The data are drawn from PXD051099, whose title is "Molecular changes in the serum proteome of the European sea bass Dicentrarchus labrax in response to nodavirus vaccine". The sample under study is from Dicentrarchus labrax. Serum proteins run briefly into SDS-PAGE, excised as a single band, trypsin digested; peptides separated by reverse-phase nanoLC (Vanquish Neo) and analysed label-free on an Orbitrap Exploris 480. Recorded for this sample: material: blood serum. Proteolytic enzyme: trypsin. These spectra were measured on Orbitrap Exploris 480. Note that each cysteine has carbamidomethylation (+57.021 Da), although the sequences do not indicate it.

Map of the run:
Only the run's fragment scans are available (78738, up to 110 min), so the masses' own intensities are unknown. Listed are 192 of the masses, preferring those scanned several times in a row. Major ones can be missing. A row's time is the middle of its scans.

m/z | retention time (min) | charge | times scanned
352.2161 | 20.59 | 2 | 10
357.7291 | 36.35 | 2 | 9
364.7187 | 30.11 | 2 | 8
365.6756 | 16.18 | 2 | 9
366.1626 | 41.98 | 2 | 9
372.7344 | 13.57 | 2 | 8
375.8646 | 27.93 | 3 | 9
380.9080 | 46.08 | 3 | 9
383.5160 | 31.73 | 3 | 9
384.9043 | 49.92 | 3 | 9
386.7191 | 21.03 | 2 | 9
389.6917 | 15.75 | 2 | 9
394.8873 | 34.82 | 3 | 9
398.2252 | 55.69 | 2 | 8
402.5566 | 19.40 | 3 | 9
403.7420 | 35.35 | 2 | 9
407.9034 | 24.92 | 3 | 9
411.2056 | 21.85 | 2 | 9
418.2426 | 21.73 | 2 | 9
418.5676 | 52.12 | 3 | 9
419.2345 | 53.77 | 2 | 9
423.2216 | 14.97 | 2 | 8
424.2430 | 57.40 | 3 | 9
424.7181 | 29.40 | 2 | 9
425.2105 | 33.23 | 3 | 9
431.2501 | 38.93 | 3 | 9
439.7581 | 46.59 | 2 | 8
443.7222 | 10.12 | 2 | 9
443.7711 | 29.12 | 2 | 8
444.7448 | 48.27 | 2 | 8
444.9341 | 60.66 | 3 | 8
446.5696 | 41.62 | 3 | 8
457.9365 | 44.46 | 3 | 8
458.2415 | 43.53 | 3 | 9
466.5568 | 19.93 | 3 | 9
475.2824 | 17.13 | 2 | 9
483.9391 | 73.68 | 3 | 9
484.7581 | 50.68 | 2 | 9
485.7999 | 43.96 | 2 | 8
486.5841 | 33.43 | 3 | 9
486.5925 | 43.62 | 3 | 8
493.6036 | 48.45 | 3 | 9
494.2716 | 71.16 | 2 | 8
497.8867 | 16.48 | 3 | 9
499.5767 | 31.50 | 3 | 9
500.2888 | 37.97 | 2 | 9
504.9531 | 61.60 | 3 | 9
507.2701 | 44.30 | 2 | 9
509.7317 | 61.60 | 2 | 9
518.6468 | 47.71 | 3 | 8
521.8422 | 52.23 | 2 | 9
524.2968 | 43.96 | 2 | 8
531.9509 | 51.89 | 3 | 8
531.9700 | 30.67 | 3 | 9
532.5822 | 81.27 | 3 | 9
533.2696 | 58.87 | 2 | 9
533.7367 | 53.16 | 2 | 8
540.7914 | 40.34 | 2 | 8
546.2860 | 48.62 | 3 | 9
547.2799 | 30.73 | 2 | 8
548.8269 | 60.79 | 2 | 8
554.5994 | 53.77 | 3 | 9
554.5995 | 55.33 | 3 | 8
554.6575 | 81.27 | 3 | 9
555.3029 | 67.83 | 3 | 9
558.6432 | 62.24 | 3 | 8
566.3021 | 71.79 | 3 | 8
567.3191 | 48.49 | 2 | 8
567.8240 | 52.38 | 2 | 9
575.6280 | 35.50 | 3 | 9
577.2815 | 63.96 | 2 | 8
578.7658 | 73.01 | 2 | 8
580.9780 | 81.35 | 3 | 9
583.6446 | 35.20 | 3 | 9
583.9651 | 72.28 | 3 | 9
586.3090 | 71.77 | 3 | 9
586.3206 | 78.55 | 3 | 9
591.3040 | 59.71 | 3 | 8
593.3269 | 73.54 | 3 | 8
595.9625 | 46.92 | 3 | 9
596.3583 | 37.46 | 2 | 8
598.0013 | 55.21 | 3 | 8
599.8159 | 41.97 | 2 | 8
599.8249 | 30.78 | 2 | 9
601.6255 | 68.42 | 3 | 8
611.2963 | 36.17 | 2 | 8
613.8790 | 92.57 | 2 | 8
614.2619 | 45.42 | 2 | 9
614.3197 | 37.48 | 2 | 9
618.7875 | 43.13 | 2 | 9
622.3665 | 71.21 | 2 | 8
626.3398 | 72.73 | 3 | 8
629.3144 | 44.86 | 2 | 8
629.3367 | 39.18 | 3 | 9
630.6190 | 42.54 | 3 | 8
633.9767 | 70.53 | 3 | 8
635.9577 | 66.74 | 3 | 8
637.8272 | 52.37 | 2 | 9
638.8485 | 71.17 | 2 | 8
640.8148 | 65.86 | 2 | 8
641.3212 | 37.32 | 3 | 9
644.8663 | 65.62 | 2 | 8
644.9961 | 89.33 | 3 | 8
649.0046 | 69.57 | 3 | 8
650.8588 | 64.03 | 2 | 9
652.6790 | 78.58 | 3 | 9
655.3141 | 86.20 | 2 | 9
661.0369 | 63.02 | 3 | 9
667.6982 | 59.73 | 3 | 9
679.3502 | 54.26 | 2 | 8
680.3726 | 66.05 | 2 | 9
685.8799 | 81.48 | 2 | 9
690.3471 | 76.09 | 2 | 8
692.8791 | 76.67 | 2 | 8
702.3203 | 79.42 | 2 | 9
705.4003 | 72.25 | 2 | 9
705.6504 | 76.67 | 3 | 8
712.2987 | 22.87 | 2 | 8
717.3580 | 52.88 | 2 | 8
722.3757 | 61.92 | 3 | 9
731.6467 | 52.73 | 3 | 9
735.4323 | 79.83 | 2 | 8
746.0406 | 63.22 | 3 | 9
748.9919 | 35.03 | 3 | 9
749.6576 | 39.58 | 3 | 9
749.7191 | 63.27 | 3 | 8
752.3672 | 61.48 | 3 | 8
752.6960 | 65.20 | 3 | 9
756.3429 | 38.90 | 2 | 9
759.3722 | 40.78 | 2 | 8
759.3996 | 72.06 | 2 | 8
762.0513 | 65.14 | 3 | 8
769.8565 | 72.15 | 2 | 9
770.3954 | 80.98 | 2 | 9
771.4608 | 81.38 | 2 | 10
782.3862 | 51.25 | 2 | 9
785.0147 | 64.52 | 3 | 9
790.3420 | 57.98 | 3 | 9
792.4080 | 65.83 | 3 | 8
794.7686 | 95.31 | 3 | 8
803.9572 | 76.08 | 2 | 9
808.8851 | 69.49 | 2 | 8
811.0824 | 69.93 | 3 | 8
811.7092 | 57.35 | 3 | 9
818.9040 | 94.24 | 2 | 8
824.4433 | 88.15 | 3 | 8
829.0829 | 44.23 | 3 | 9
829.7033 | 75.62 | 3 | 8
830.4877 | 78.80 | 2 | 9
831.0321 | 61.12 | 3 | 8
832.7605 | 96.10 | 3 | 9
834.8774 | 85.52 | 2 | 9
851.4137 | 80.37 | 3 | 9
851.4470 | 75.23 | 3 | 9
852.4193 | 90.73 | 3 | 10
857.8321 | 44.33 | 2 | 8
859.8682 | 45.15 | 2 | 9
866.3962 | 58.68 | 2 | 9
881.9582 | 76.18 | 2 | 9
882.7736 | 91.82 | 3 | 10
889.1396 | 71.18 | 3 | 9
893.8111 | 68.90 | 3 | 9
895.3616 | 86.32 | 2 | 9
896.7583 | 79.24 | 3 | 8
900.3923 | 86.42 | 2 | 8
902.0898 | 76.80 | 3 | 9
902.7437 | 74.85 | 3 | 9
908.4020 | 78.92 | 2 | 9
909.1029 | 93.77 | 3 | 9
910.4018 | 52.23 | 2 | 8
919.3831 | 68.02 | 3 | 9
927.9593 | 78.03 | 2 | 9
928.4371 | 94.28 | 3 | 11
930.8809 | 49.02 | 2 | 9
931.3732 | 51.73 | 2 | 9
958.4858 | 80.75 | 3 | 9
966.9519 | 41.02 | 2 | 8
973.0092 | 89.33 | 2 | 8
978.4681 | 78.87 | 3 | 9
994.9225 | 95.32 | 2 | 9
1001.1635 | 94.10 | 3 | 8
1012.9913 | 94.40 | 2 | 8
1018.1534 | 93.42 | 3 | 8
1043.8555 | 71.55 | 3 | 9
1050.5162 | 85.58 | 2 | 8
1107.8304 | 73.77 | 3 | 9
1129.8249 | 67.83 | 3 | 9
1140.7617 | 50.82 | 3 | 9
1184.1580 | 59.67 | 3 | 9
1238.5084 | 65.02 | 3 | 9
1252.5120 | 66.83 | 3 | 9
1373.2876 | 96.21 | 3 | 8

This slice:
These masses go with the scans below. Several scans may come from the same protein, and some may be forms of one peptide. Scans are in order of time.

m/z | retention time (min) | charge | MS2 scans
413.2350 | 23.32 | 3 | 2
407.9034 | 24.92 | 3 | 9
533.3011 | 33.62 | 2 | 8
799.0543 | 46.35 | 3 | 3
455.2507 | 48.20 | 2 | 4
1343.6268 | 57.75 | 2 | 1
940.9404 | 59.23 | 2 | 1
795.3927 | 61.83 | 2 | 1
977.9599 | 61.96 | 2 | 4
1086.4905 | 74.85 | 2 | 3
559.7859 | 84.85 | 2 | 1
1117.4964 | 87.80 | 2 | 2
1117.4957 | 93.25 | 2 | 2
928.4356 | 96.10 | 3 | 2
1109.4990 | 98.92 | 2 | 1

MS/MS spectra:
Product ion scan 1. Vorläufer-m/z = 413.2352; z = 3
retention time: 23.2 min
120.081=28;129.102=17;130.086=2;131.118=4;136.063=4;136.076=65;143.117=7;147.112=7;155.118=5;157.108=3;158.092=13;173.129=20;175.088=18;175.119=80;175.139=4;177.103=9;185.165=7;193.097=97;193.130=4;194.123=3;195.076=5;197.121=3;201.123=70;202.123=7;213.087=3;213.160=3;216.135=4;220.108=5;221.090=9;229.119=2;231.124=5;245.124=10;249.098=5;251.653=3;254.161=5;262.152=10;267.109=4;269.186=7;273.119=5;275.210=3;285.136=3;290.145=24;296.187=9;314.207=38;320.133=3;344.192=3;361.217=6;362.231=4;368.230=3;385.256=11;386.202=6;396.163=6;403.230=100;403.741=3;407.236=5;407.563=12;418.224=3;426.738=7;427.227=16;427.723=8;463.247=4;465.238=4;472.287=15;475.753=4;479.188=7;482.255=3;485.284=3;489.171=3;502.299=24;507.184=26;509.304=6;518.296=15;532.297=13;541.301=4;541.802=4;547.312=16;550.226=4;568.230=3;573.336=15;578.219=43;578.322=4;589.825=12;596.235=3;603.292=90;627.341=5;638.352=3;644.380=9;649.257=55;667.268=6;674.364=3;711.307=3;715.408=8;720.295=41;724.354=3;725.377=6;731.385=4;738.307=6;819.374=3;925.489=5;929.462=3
Peaks accounted for: 175.12 -> y1 +R, 385.26 -> y3 +PL, 193.13 -> y3^2, 472.29 -> y4 +S, 674.36 -> y5 +W[+15.9949], 731.39 -> y6 +G, 925.49 -> y8 +PP, 463.25 -> y8^2, 541.30 -> y9^2 +R, 157.11 -> b2^2 +RR, 254.16 -> b4^2 +PP, 427.23 -> b7^2 +GW[+15.9949]S, 475.75 -> b8^2 +P, 532.30 -> b9^2 +L, 158.09 -> y1-NH3, 368.23 -> y3-NH3, 296.19 -> b2-NH3, 197.12 -> b3-NH3^2, 547.31 -> b5-NH3, 418.22 -> b7-H2O^2, 407.24 -> parent-H2O^3, 407.56 -> parent-NH3^3, 541.80 -> y9^2+i
Proposed peptide: RRPPGW[+15.9949]SPLR (prob. 90%)

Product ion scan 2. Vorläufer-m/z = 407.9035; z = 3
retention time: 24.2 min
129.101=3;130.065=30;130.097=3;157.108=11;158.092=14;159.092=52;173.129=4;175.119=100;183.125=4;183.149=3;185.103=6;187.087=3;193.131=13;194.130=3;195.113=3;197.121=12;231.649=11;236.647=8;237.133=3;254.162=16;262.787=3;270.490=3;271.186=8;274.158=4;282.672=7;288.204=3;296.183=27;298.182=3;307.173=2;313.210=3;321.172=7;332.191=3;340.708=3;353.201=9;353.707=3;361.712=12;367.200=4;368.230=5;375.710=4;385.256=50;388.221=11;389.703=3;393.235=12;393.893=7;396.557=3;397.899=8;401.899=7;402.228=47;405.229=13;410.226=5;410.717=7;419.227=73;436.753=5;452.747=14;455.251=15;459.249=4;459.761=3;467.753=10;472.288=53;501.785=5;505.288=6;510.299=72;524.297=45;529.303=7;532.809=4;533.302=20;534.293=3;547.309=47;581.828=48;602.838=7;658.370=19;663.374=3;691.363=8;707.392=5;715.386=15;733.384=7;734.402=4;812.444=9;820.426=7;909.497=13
Relative to scan 1, the neutral mass is about 16.00 Da lighter. The peaks in common include scan 1's b2^2, b4^2, y1, y3, y3^2 and y4. Shifted by that mass, divided by the ion's charge: that scan's b7^2 to 419.23, b8^2 to 467.75, b9^2 to 524.30, y5 to 658.37, y6 to 715.39.
Peaks accounted for: 175.12 -> y1 +R, 288.20 -> y2 +L, 385.26 -> y3 +P, 193.13 -> y3^2, 472.29 -> y4 +S, 236.65 -> y4^2, 658.37 -> y5 +W, 715.39 -> y6 +G, 812.44 -> y7 +P, 909.50 -> y8 +P, 455.25 -> y8^2, 533.30 -> y9^2 +R, 313.21 -> b2 +RR, 157.11 -> b2^2, 254.16 -> b4^2 +PP, 282.67 -> b5^2 +G, 375.71 -> b6^2 +W, 419.23 -> b7^2 +S, 467.75 -> b8^2 +P, 524.30 -> b9^2 +L, 158.09 -> y1-NH3, 368.23 -> y3-NH3, 321.17 -> y5-NH3^2, 296.18 -> b2-NH3, 393.24 -> b3-NH3, 197.12 -> b3-NH3^2, 547.31 -> b5-NH3, 274.16 -> b5-NH3^2, 733.38 -> b6-NH3, 367.20 -> b6-NH3^2, 820.43 -> b7-NH3, 410.23 -> b7-H2O^2, 410.72 -> b7-NH3^2, 401.90 -> parent-H2O^3, 402.23 -> parent-NH3^3, 195.11 -> PP internal, 159.09 -> W immonium
Proposed peptide: RRPPGWSPLR (prob. 99%)

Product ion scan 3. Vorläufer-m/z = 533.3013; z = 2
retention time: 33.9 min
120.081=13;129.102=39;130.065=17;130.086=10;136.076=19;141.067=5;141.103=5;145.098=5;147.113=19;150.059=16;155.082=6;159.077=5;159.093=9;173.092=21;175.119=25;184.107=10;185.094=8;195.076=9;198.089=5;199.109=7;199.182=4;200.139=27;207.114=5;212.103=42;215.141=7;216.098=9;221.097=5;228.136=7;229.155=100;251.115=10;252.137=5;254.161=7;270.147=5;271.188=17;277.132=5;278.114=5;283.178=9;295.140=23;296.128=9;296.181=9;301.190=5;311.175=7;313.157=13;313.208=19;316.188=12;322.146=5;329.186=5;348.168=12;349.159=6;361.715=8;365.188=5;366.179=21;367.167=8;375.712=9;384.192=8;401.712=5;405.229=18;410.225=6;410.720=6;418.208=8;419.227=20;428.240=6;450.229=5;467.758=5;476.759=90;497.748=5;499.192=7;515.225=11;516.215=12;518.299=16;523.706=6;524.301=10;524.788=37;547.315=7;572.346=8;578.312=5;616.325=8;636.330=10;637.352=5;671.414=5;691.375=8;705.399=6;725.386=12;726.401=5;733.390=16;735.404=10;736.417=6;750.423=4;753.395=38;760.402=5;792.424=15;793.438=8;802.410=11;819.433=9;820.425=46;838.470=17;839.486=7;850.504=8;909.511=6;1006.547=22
Relative to scan 2, this peptide measures about 156.10 Da lighter. Recurring here: scan 2's b2, b4^2, b6^2, b7^2 and b8^2. Moved by the same mass: that scan's y3 to 229.16 (y2 here), y4 to 316.19 (y3 here), y8 to 753.40 (y7 here).
Peaks accounted for: 229.16 -> y2 +PL, 316.19 -> y3 +S, 753.40 -> y7, 909.51 -> y8 +R, 313.21 -> b2 +RR, 254.16 -> b4^2 +PP, 750.42 -> b6 +GW, 375.71 -> b6^2, 419.23 -> b7^2 +S, 467.76 -> b8^2 +P, 296.18 -> b2-NH3, 547.32 -> b5-NH3, 733.39 -> b6-NH3, 819.43 -> b7-H2O, 820.43 -> b7-NH3, 410.23 -> b7-H2O^2, 410.72 -> b7-NH3^2, 524.30 -> parent-H2O^2, 524.79 -> parent-NH3^2, 252.14 -> PPG internal, 159.09 -> W immonium
Proposed peptide: RRPPGWSPL (prob. 98%)

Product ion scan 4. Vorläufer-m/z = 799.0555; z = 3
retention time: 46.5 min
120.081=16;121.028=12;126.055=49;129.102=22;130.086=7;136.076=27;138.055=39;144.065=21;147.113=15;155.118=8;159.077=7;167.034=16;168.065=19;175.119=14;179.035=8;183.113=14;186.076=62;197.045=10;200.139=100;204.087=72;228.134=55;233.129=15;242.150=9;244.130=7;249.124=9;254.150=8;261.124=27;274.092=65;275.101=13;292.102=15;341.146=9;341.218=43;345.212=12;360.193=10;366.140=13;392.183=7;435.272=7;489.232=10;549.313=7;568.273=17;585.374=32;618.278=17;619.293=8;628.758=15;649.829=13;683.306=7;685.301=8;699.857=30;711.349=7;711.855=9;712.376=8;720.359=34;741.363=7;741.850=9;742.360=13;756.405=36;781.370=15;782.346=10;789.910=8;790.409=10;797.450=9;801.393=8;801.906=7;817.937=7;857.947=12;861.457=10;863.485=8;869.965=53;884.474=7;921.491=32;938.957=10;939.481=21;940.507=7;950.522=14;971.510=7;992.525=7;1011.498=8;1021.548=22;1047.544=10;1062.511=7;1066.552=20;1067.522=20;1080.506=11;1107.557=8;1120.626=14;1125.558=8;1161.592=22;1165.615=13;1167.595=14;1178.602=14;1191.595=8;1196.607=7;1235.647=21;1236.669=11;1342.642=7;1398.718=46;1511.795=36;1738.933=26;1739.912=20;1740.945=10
Peaks accounted for: 147.11 -> y1 +K, 345.21 -> y3 +PT, 863.49 -> y8, 950.52 -> y9 +S, 1021.55 -> y10 +A, 1120.63 -> y11 +V, 1235.65 -> y12 +D, 1398.72 -> y13 +Y, 699.86 -> y13^2, 1511.80 -> y14 +L, 756.41 -> y14^2, 228.13 -> b2 +NL, 341.22 -> b3 +L, 129.10 -> y1-H2O, 130.09 -> y1-NH3, 200.14 -> a2, 138.06 -> ox HexNAc fragment, 144.07 -> ox HexNAc fragment, 168.07 -> ox HexNAc-2H2O, 186.08 -> ox HexNAc-H2O, 204.09 -> ox HexNAc, 274.09 -> ox NeuAc-H2O, 292.10 -> ox NeuAc, 366.14 -> ox HexHexNAc, 869.97 -> Y0^2, 971.51 -> Y1^2, 1738.93 -> Y0, 159.08 -> AS internal, 392.18 -> LYD internal, 136.08 -> Y immonium
Proposed peptide: NLLYDVASTTKSTPTK + O-linked sugar of composition HexNAc1Hex1NeuAc1 (+656.228 Da) (site open) (prob. 90%)

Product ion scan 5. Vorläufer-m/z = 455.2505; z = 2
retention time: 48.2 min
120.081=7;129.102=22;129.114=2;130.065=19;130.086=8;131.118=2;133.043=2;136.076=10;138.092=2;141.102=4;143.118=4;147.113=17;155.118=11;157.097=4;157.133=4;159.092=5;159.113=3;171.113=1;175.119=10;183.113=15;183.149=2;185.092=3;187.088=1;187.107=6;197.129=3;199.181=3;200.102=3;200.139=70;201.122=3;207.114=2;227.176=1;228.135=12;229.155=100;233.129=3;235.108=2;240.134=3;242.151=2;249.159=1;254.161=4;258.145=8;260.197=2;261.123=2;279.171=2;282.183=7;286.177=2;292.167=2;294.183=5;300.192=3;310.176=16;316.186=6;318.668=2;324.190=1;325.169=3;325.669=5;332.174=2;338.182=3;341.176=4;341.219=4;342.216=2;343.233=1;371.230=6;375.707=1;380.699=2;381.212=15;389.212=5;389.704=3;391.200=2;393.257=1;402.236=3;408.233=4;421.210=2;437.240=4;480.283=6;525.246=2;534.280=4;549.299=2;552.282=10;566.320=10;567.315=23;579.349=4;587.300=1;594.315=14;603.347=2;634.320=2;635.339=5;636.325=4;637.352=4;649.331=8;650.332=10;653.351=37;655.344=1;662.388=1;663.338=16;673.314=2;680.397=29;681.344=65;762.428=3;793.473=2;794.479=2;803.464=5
Compared with scan 3, the neutral mass is about 156.10 Da lighter. Recurring here: scan 3's y2 and y3. Moved by the same mass, divided by the ion's charge: scan 3's b6 to 594.32 (b5 here), b7^2 to 341.18 (b6^2 here), b8^2 to 389.70 (b7^2 here).
Peaks accounted for: 229.16 -> y2 +PL, 316.19 -> y3 +S, 254.16 -> b2 +RP, 408.23 -> b4 +PG, 594.32 -> b5 +W, 681.34 -> b6 +S, 341.18 -> b6^2, 389.70 -> b7^2 +P, 663.34 -> b6-H2O, 332.17 -> b6-H2O^2, 380.70 -> b7-H2O^2, 129.11 -> a1, 566.32 -> a5, 653.35 -> a6, 525.25 -> PPGWS internal, 159.09 -> W immonium
Proposed peptide: RPPGWSPL (prob. 90%)

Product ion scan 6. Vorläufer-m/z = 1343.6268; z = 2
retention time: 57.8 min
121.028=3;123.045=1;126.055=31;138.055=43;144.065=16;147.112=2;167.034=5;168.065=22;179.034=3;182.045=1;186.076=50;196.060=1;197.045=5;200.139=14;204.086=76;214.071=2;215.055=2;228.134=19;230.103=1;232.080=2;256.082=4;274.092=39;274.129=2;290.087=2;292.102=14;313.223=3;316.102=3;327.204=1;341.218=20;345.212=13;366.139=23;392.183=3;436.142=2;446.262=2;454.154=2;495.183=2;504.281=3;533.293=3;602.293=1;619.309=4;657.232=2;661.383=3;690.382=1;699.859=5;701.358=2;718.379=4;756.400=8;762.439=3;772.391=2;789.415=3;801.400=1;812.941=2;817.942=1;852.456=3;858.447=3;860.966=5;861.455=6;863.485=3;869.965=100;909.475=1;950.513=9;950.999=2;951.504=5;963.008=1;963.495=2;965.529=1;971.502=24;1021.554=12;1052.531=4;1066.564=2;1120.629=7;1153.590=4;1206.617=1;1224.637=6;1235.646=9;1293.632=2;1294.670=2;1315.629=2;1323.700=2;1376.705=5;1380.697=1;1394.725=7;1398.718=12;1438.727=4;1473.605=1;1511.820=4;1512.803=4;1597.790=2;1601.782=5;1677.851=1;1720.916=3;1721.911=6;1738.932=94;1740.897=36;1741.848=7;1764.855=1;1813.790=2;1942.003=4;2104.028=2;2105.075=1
Peaks accounted for: 147.11 -> y1 +K, 345.21 -> y3 +PT, 446.26 -> y4 +T, 533.29 -> y5 +S, 661.38 -> y6 +K, 762.44 -> y7 +T, 863.49 -> y8 +T, 950.51 -> y9 +S, 1021.55 -> y10 +A, 1120.63 -> y11 +V, 1235.65 -> y12 +D, 1398.72 -> y13 +Y, 699.86 -> y13^2, 756.40 -> y14^2 +L, 812.94 -> y15^2 +L, 228.13 -> b2 +NL, 341.22 -> b3 +L, 504.28 -> b4 +Y, 619.31 -> b5 +D, 718.38 -> b6 +V, 789.42 -> b7 +A, 1394.73 -> b13, 327.20 -> y3-H2O, 1380.70 -> y13-H2O, 701.36 -> b6-NH3, 772.39 -> b7-NH3, 858.45 -> b8-H2O, 1376.71 -> b13-H2O, 200.14 -> a2, 313.22 -> a3, 690.38 -> a6, 138.06 -> ox HexNAc fragment, 144.07 -> ox HexNAc fragment, 168.07 -> ox HexNAc-2H2O, 186.08 -> ox HexNAc-H2O, 204.09 -> ox HexNAc, 274.09 -> ox NeuAc-H2O, 292.10 -> ox NeuAc, 366.14 -> ox HexHexNAc, 657.23 -> ox HexHexNAcNeuAc, 869.97 -> Y0^2, 971.50 -> Y1^2, 1738.93 -> Y0, 1942.00 -> Y1, 392.18 -> LYD internal
Proposed peptide: NLLYDVASTTKSTPTK, carrying O-linked sugar of composition HexNAc1Hex1NeuAc2 (+947.323 Da) at an undetermined site (prob. 90%)

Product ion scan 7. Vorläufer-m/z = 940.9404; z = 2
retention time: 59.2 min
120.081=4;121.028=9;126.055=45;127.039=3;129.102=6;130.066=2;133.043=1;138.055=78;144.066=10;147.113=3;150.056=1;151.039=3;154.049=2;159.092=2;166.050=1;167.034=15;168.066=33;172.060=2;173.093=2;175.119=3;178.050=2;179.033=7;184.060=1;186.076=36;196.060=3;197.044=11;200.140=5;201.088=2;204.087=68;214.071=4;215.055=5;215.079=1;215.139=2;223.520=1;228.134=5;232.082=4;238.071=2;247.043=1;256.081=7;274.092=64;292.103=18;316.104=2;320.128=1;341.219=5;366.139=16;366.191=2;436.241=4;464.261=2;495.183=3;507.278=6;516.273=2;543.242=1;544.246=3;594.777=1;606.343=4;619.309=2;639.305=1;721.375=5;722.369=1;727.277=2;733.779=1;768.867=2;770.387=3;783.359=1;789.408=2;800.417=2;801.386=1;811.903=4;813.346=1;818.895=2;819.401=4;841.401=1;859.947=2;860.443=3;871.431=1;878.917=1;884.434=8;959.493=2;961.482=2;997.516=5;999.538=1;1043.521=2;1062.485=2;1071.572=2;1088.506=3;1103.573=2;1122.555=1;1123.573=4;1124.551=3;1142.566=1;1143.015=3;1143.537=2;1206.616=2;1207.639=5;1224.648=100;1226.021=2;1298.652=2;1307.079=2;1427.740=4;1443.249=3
Peaks accounted for: 147.11 -> y1 +K, 436.24 -> y4 +STT, 507.28 -> y5 +A, 606.34 -> y6 +V, 721.38 -> y7 +D, 884.43 -> y8 +Y, 997.52 -> y9 +L, 228.13 -> b2 +NL, 341.22 -> b3 +L, 619.31 -> b5 +YD, 789.41 -> b7 +VA, 129.10 -> y1-H2O, 959.49 -> b9-H2O, 200.14 -> a2, 138.06 -> ox HexNAc fragment, 144.07 -> ox HexNAc fragment, 168.07 -> ox HexNAc-2H2O, 186.08 -> ox HexNAc-H2O, 204.09 -> ox HexNAc, 274.09 -> ox NeuAc-H2O, 292.10 -> ox NeuAc, 366.14 -> ox HexHexNAc, 1224.65 -> Y0, 1427.74 -> Y1
Proposed peptide: NLLYDVASTTK with O-linked sugar of composition HexNAc1Hex1NeuAc1 (+656.228 Da) (unlocalised) (prob. 90%)

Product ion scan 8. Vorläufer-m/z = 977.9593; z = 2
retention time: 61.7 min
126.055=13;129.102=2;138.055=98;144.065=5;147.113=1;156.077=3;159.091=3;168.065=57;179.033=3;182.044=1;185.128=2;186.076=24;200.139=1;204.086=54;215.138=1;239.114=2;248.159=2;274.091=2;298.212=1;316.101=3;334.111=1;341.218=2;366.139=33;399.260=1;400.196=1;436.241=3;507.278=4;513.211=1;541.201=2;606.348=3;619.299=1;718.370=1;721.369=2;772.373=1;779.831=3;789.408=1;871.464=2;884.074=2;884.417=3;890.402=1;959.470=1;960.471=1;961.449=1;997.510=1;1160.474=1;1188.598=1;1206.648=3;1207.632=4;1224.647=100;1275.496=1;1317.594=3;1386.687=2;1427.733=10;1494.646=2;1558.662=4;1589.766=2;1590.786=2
Peaks accounted for: 147.11 -> y1 +K, 248.16 -> y2 +T, 436.24 -> y4 +ST, 507.28 -> y5 +A, 606.35 -> y6 +V, 721.37 -> y7 +D, 997.51 -> y9 +LY, 341.22 -> b3 +NLL, 619.30 -> b5 +YD, 718.37 -> b6 +V, 789.41 -> b7 +A, 129.10 -> y1-H2O, 772.37 -> b7-NH3, 959.47 -> b9-H2O, 960.47 -> b9-NH3, 200.14 -> a2, 138.06 -> ox HexNAc fragment, 144.07 -> ox HexNAc fragment, 168.07 -> ox HexNAc-2H2O, 186.08 -> ox HexNAc-H2O, 204.09 -> ox HexNAc, 366.14 -> ox HexHexNAc, 1224.65 -> Y0, 1427.73 -> Y1
Proposed peptide: NLLYDVASTTK and O-linked sugar of composition HexNAc2Hex2 (+730.264 Da), position not fixed by the fragments (prob. 90%)

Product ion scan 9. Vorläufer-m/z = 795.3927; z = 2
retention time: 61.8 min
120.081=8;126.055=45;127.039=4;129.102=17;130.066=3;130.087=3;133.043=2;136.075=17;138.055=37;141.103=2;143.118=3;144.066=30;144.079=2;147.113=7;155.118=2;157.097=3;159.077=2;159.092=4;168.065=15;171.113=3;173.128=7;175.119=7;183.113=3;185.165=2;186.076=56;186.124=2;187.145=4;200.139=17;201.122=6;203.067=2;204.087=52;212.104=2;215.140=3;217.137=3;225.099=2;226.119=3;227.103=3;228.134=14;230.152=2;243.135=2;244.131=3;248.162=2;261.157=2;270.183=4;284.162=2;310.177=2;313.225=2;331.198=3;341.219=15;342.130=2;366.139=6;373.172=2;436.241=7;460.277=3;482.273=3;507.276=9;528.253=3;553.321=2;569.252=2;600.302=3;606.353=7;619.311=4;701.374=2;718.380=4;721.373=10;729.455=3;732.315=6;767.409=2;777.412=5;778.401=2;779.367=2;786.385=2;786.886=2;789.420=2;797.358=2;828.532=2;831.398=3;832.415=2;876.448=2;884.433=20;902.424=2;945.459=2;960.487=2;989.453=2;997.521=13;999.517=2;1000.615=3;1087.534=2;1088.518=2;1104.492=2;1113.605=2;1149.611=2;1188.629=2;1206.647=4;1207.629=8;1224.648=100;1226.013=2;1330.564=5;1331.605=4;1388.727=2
Peaks accounted for: 147.11 -> y1 +K, 248.16 -> y2 +T, 436.24 -> y4 +ST, 507.28 -> y5 +A, 606.35 -> y6 +V, 721.37 -> y7 +D, 884.43 -> y8 +Y, 997.52 -> y9 +L, 228.13 -> b2 +NL, 341.22 -> b3 +L, 619.31 -> b5 +YD, 718.38 -> b6 +V, 789.42 -> b7 +A, 876.45 -> b8 +S, 129.10 -> y1-H2O, 130.09 -> y1-NH3, 230.15 -> y2-H2O, 331.20 -> y3-H2O, 200.14 -> a2, 313.23 -> a3, 138.06 -> ox HexNAc fragment, 144.07 -> ox HexNAc fragment, 168.07 -> ox HexNAc-2H2O, 186.08 -> ox HexNAc-H2O, 204.09 -> ox HexNAc, 366.14 -> ox HexHexNAc, 1224.65 -> Y0, 143.12 -> VA-CO internal, 159.08 -> AS internal, 171.11 -> VA internal, 373.17 -> DVAS internal, 136.08 -> Y immonium
Proposed peptide: NLLYDVASTTK with O-linked sugar of composition HexNAc1Hex1 (+365.132 Da); the site is not settled (prob. 90%)

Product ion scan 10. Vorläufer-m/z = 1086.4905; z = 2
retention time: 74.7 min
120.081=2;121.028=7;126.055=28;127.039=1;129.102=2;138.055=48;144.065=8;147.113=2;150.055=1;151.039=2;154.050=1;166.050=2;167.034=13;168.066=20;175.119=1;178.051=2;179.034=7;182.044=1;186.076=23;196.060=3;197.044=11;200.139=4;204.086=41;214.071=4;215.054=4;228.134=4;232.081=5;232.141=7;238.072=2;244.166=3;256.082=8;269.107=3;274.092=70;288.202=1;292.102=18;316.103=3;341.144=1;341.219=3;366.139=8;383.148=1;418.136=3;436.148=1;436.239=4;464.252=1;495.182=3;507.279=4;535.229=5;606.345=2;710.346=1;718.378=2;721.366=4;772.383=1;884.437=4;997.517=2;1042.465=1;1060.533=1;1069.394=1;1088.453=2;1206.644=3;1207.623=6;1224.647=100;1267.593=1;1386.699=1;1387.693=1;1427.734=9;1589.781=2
Peaks accounted for: 147.11 -> y1 +K, 436.24 -> y4 +STT, 507.28 -> y5 +A, 606.35 -> y6 +V, 721.37 -> y7 +D, 884.44 -> y8 +Y, 997.52 -> y9 +L, 228.13 -> b2 +NL, 341.22 -> b3 +L, 718.38 -> b6 +YDV, 129.10 -> y1-H2O, 772.38 -> b7-NH3, 1060.53 -> b10-H2O, 200.14 -> a2, 138.06 -> ox HexNAc fragment, 144.07 -> ox HexNAc fragment, 168.07 -> ox HexNAc-2H2O, 186.08 -> ox HexNAc-H2O, 204.09 -> ox HexNAc, 274.09 -> ox NeuAc-H2O, 292.10 -> ox NeuAc, 366.14 -> ox HexHexNAc, 1224.65 -> Y0, 1427.73 -> Y1
Proposed peptide: NLLYDVASTTK, carrying O-linked sugar of composition HexNAc1Hex1NeuAc2 (+947.323 Da) at an undetermined site (prob. 90%)

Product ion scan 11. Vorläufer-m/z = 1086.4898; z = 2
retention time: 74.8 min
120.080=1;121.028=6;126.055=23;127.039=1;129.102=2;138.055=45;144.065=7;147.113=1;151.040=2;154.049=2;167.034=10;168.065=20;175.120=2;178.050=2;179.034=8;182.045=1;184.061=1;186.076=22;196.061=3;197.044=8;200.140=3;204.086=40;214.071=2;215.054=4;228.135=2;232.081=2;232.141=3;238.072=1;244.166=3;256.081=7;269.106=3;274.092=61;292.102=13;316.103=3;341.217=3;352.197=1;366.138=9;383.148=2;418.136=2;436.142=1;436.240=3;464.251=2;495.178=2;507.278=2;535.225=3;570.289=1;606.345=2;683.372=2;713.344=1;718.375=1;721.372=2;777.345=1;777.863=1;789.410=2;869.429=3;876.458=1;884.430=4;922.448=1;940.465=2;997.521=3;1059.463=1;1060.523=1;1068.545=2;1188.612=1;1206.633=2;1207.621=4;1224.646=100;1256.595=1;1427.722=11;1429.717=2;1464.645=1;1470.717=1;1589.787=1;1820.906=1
Peaks accounted for: 147.11 -> y1 +K, 436.24 -> y4 +STT, 507.28 -> y5 +A, 606.35 -> y6 +V, 721.37 -> y7 +D, 884.43 -> y8 +Y, 997.52 -> y9 +L, 228.14 -> b2 +NL, 341.22 -> b3 +L, 718.38 -> b6 +YDV, 789.41 -> b7 +A, 129.10 -> y1-H2O, 1060.52 -> b10-H2O, 200.14 -> a2, 138.06 -> ox HexNAc fragment, 144.07 -> ox HexNAc fragment, 168.07 -> ox HexNAc-2H2O, 186.08 -> ox HexNAc-H2O, 204.09 -> ox HexNAc, 274.09 -> ox NeuAc-H2O, 292.10 -> ox NeuAc, 366.14 -> ox HexHexNAc, 1224.65 -> Y0, 1427.72 -> Y1
Proposed peptide: NLLYDVASTTK + O-linked sugar of composition HexNAc1Hex1NeuAc2 (+947.323 Da) (site open) (prob. 90%)

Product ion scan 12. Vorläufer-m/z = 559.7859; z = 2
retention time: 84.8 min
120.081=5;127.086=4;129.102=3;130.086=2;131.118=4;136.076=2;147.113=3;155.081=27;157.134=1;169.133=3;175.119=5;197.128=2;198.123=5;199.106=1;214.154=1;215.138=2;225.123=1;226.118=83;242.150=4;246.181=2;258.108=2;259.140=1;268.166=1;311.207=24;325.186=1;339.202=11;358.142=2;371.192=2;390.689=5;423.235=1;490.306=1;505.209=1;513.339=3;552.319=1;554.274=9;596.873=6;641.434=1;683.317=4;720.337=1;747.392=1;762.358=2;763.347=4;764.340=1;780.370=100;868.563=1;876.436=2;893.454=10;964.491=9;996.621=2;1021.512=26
Peaks accounted for: 175.12 -> y1 +R, 423.24 -> y3 +FT, 554.27 -> y4 +M, 683.32 -> y5 +E, 780.37 -> y6 +P, 390.69 -> y6^2, 893.45 -> y7 +L, 964.49 -> y8 +A, 1021.51 -> y9 +G, 155.08 -> b2 +PG, 226.12 -> b3 +A, 339.20 -> b4 +L, 259.14 -> y2-NH3, 762.36 -> y6-H2O, 763.35 -> y6-NH3, 876.44 -> y7-NH3, 127.09 -> a2, 198.12 -> a3, 311.21 -> a4, 242.15 -> GAL internal, 358.14 -> PEM internal, 505.21 -> PEMF internal, 120.08 -> F immonium
Proposed peptide: PGALPEMFTR (prob. 99%)

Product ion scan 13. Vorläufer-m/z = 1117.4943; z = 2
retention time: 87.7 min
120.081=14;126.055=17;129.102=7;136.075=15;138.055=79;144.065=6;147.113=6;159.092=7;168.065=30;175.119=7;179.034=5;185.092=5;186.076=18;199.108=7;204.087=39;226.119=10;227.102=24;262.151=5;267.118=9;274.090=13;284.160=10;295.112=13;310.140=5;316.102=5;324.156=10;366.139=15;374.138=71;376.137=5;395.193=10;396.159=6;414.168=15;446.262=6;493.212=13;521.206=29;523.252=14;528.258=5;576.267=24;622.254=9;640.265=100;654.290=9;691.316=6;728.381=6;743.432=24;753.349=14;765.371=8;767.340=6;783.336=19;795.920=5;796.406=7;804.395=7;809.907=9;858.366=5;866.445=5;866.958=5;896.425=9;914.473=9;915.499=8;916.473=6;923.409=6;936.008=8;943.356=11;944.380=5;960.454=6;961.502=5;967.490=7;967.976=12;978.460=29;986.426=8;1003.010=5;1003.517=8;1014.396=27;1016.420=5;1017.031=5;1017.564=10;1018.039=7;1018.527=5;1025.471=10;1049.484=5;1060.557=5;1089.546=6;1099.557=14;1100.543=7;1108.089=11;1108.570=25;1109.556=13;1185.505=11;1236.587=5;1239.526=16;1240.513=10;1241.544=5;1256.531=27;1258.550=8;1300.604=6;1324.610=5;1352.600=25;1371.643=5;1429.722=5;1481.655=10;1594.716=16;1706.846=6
Peaks accounted for: 414.17 -> y3 +M[+15.9949]FT, 640.27 -> y5 +PE, 753.35 -> y6 +L, 978.46 -> y9 +PGA, 1049.48 -> y10 +A, 765.37 -> b7, 896.43 -> b8 +M, 1025.47 -> b9 +E, 1185.51 -> b10 +C, 1256.53 -> b11 +A, 1481.66 -> b14 +PGA, 1594.72 -> b15 +L, 396.16 -> y3-H2O, 576.27 -> y5-CH4SO, 622.25 -> y5-H2O, 960.45 -> y9-H2O, 1239.53 -> b11-NH3, 226.12 -> APG internal, 324.16 -> EPP internal, 374.14 -> PEM[+15.9949] internal, 395.19 -> PPEA internal, 521.21 -> PEM[+15.9949]F internal, 523.25 -> PPEAQ internal, 654.29 -> PPEAQM internal, 120.08 -> F immonium
Proposed peptide: LEPPEAQMECAPGALPEM[+15.9949]FT (prob. 90%)

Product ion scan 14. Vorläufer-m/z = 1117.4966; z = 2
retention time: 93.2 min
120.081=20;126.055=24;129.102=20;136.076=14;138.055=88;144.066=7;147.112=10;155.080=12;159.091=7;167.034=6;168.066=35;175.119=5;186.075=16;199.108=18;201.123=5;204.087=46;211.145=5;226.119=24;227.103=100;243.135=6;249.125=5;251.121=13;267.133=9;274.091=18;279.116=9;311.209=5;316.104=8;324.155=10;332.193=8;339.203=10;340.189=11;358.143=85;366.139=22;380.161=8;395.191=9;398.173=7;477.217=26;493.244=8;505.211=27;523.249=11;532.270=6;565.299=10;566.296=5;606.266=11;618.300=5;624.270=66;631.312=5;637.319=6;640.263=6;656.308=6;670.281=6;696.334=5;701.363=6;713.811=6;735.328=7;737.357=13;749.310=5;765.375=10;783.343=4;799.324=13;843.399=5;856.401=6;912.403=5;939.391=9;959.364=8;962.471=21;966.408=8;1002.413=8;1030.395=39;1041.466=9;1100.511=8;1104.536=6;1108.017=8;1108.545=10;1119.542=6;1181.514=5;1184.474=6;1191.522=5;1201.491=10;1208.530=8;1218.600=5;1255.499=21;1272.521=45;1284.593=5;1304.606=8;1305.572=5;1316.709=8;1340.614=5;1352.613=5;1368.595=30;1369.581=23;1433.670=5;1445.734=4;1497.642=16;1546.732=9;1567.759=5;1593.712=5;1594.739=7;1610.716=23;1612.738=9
Peaks accounted for: 267.13 -> y2 +FT, 398.17 -> y3 +M, 624.27 -> y5 +PE, 737.36 -> y6 +L, 962.47 -> y9 +PGA, 243.14 -> b2 +LE, 340.19 -> b3 +P, 637.32 -> b6 +PEA, 765.38 -> b7 +Q, 912.40 -> b8 +M[+15.9949], 1041.47 -> b9 +E, 1201.49 -> b10 +C, 1272.52 -> b11 +A, 1369.58 -> b12 +P, 1497.64 -> b14 +GA, 1610.72 -> b15 +L, 249.13 -> y2-H2O, 380.16 -> y3-H2O, 606.27 -> y5-H2O, 1184.47 -> b10-NH3, 1208.53 -> b11-CH4SO, 1255.50 -> b11-NH3, 1305.57 -> b12-CH4SO, 1546.73 -> b15-CH4SO, 1593.71 -> b15-NH3, 226.12 -> APG internal, 324.16 -> EPP internal, 339.20 -> PGAL internal, 358.14 -> PEM internal, 395.19 -> PPEA internal, 505.21 -> PEMF internal, 523.25 -> PPEAQ internal, 565.30 -> PGALPE internal, 120.08 -> F immonium
Proposed peptide: LEPPEAQM[+15.9949]ECAPGALPEMFT (prob. 99%)

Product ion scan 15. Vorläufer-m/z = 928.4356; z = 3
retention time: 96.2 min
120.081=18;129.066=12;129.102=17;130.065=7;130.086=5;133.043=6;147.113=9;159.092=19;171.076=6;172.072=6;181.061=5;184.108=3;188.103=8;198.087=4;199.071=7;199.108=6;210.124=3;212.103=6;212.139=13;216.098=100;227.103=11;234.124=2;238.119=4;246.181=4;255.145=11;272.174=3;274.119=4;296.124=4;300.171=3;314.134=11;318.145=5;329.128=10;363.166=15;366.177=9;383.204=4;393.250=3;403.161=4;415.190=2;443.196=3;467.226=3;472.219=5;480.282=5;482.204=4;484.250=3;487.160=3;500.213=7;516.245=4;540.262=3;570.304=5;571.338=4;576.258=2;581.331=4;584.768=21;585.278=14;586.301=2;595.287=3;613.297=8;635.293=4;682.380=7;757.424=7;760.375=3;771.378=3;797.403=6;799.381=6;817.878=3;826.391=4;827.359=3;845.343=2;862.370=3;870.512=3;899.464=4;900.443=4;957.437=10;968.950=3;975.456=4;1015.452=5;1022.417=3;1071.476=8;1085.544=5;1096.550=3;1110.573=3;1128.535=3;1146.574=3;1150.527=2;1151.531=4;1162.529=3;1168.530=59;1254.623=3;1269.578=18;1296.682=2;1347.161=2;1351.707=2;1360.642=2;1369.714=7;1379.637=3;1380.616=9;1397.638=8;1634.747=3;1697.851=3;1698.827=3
Peaks accounted for: no ion series assigned
Proposed peptide: unknown

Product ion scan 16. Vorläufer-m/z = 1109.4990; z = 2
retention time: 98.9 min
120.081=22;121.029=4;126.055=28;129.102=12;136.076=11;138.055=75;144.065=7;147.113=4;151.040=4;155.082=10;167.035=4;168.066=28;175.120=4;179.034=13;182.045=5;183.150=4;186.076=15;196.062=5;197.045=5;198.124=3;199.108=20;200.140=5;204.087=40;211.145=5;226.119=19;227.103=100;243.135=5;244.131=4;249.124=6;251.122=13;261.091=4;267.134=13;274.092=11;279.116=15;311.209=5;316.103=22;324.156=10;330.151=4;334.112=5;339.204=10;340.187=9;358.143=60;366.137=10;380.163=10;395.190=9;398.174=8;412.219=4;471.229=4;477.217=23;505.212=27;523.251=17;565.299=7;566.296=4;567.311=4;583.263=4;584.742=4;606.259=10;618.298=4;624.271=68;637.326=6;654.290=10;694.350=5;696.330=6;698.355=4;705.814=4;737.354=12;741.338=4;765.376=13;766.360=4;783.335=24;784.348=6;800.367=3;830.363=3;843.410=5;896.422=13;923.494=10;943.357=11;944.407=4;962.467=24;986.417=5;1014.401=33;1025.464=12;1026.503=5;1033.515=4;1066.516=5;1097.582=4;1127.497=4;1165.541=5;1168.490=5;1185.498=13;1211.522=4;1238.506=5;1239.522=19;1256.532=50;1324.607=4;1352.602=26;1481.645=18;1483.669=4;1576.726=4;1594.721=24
Against scan 13, the neutral mass is about 15.99 Da lighter. The peaks in common include that scan's b7, b8, b9, b10, b11, b14 and b15. Shifted by that mass: scan 13's y3 to 398.17, y5 to 624.27, y6 to 737.35, y9 to 962.47, y10 to 1033.52.
Peaks accounted for: 267.13 -> y2 +FT, 398.17 -> y3 +M, 624.27 -> y5 +PE, 737.35 -> y6 +L, 962.47 -> y9 +PGA, 1033.52 -> y10 +A, 243.14 -> b2 +LE, 340.19 -> b3 +P, 637.33 -> b6 +PEA, 765.38 -> b7 +Q, 896.42 -> b8 +M, 1025.46 -> b9 +E, 1185.50 -> b10 +C, 1256.53 -> b11 +A, 1481.65 -> b14 +PGA, 1594.72 -> b15 +L, 249.12 -> y2-H2O, 380.16 -> y3-H2O, 606.26 -> y5-H2O, 1238.51 -> b11-H2O, 1239.52 -> b11-NH3, 1576.73 -> b15-H2O, 226.12 -> APG internal, 324.16 -> EPP internal, 339.20 -> PGAL internal, 358.14 -> PEM internal, 471.23 -> LPEM internal, 505.21 -> PEMF internal, 523.25 -> PPEAQ internal, 565.30 -> PGALPE internal, 654.29 -> PPEAQM internal, 120.08 -> F immonium
Proposed peptide: LEPPEAQMECAPGALPEMFT (prob. 99%)

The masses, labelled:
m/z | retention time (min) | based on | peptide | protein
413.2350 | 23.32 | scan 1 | RRPPGW[+15.9949]SPLR | kng1
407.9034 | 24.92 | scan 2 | RRPPGWSPLR | kng1
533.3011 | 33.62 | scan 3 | RRPPGWSPL | kng1
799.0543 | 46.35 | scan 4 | NLLYDVASTTKSTPTK, carrying O-linked sugar of composition HexNAc1Hex1NeuAc1 (+656.228 Da) at an undetermined site | kng1
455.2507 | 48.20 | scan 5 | RPPGWSPL | kng1
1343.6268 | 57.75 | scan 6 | NLLYDVASTTKSTPTK + O-linked sugar of composition HexNAc1Hex1NeuAc2 (+947.323 Da) (site open) | kng1
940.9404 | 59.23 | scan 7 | NLLYDVASTTK with O-linked sugar of composition HexNAc1Hex1NeuAc1 (+656.228 Da); the site is not settled | kng1
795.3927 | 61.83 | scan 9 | NLLYDVASTTK and O-linked sugar of composition HexNAc1Hex1 (+365.132 Da), position not fixed by the fragments | kng1
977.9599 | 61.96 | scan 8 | NLLYDVASTTK with O-linked sugar of composition HexNAc2Hex2 (+730.264 Da); the site is not settled | kng1
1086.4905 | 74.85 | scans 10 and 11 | NLLYDVASTTK + O-linked sugar of composition HexNAc1Hex1NeuAc2 (+947.323 Da) (site open) | kng1
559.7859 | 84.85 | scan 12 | PGALPEMFTR | kng1
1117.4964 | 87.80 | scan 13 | LEPPEAQMECAPGALPEM[+15.9949]FT | kng1
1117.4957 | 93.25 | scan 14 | LEPPEAQM[+15.9949]ECAPGALPEMFT | kng1
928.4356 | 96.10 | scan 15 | unassigned | -
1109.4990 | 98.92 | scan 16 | LEPPEAQMECAPGALPEMFT | kng1

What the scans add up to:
- Scans 1, 2, 3, 4, 5, 6, 7, 8, 9, 10, 11, 12, 13, 14 and 16: 7 peptides of Cystatin kininogen-type domain-containing protein (kng1, A0A8P4KQN8). These scans cover residues 324-370 of its 449 residues.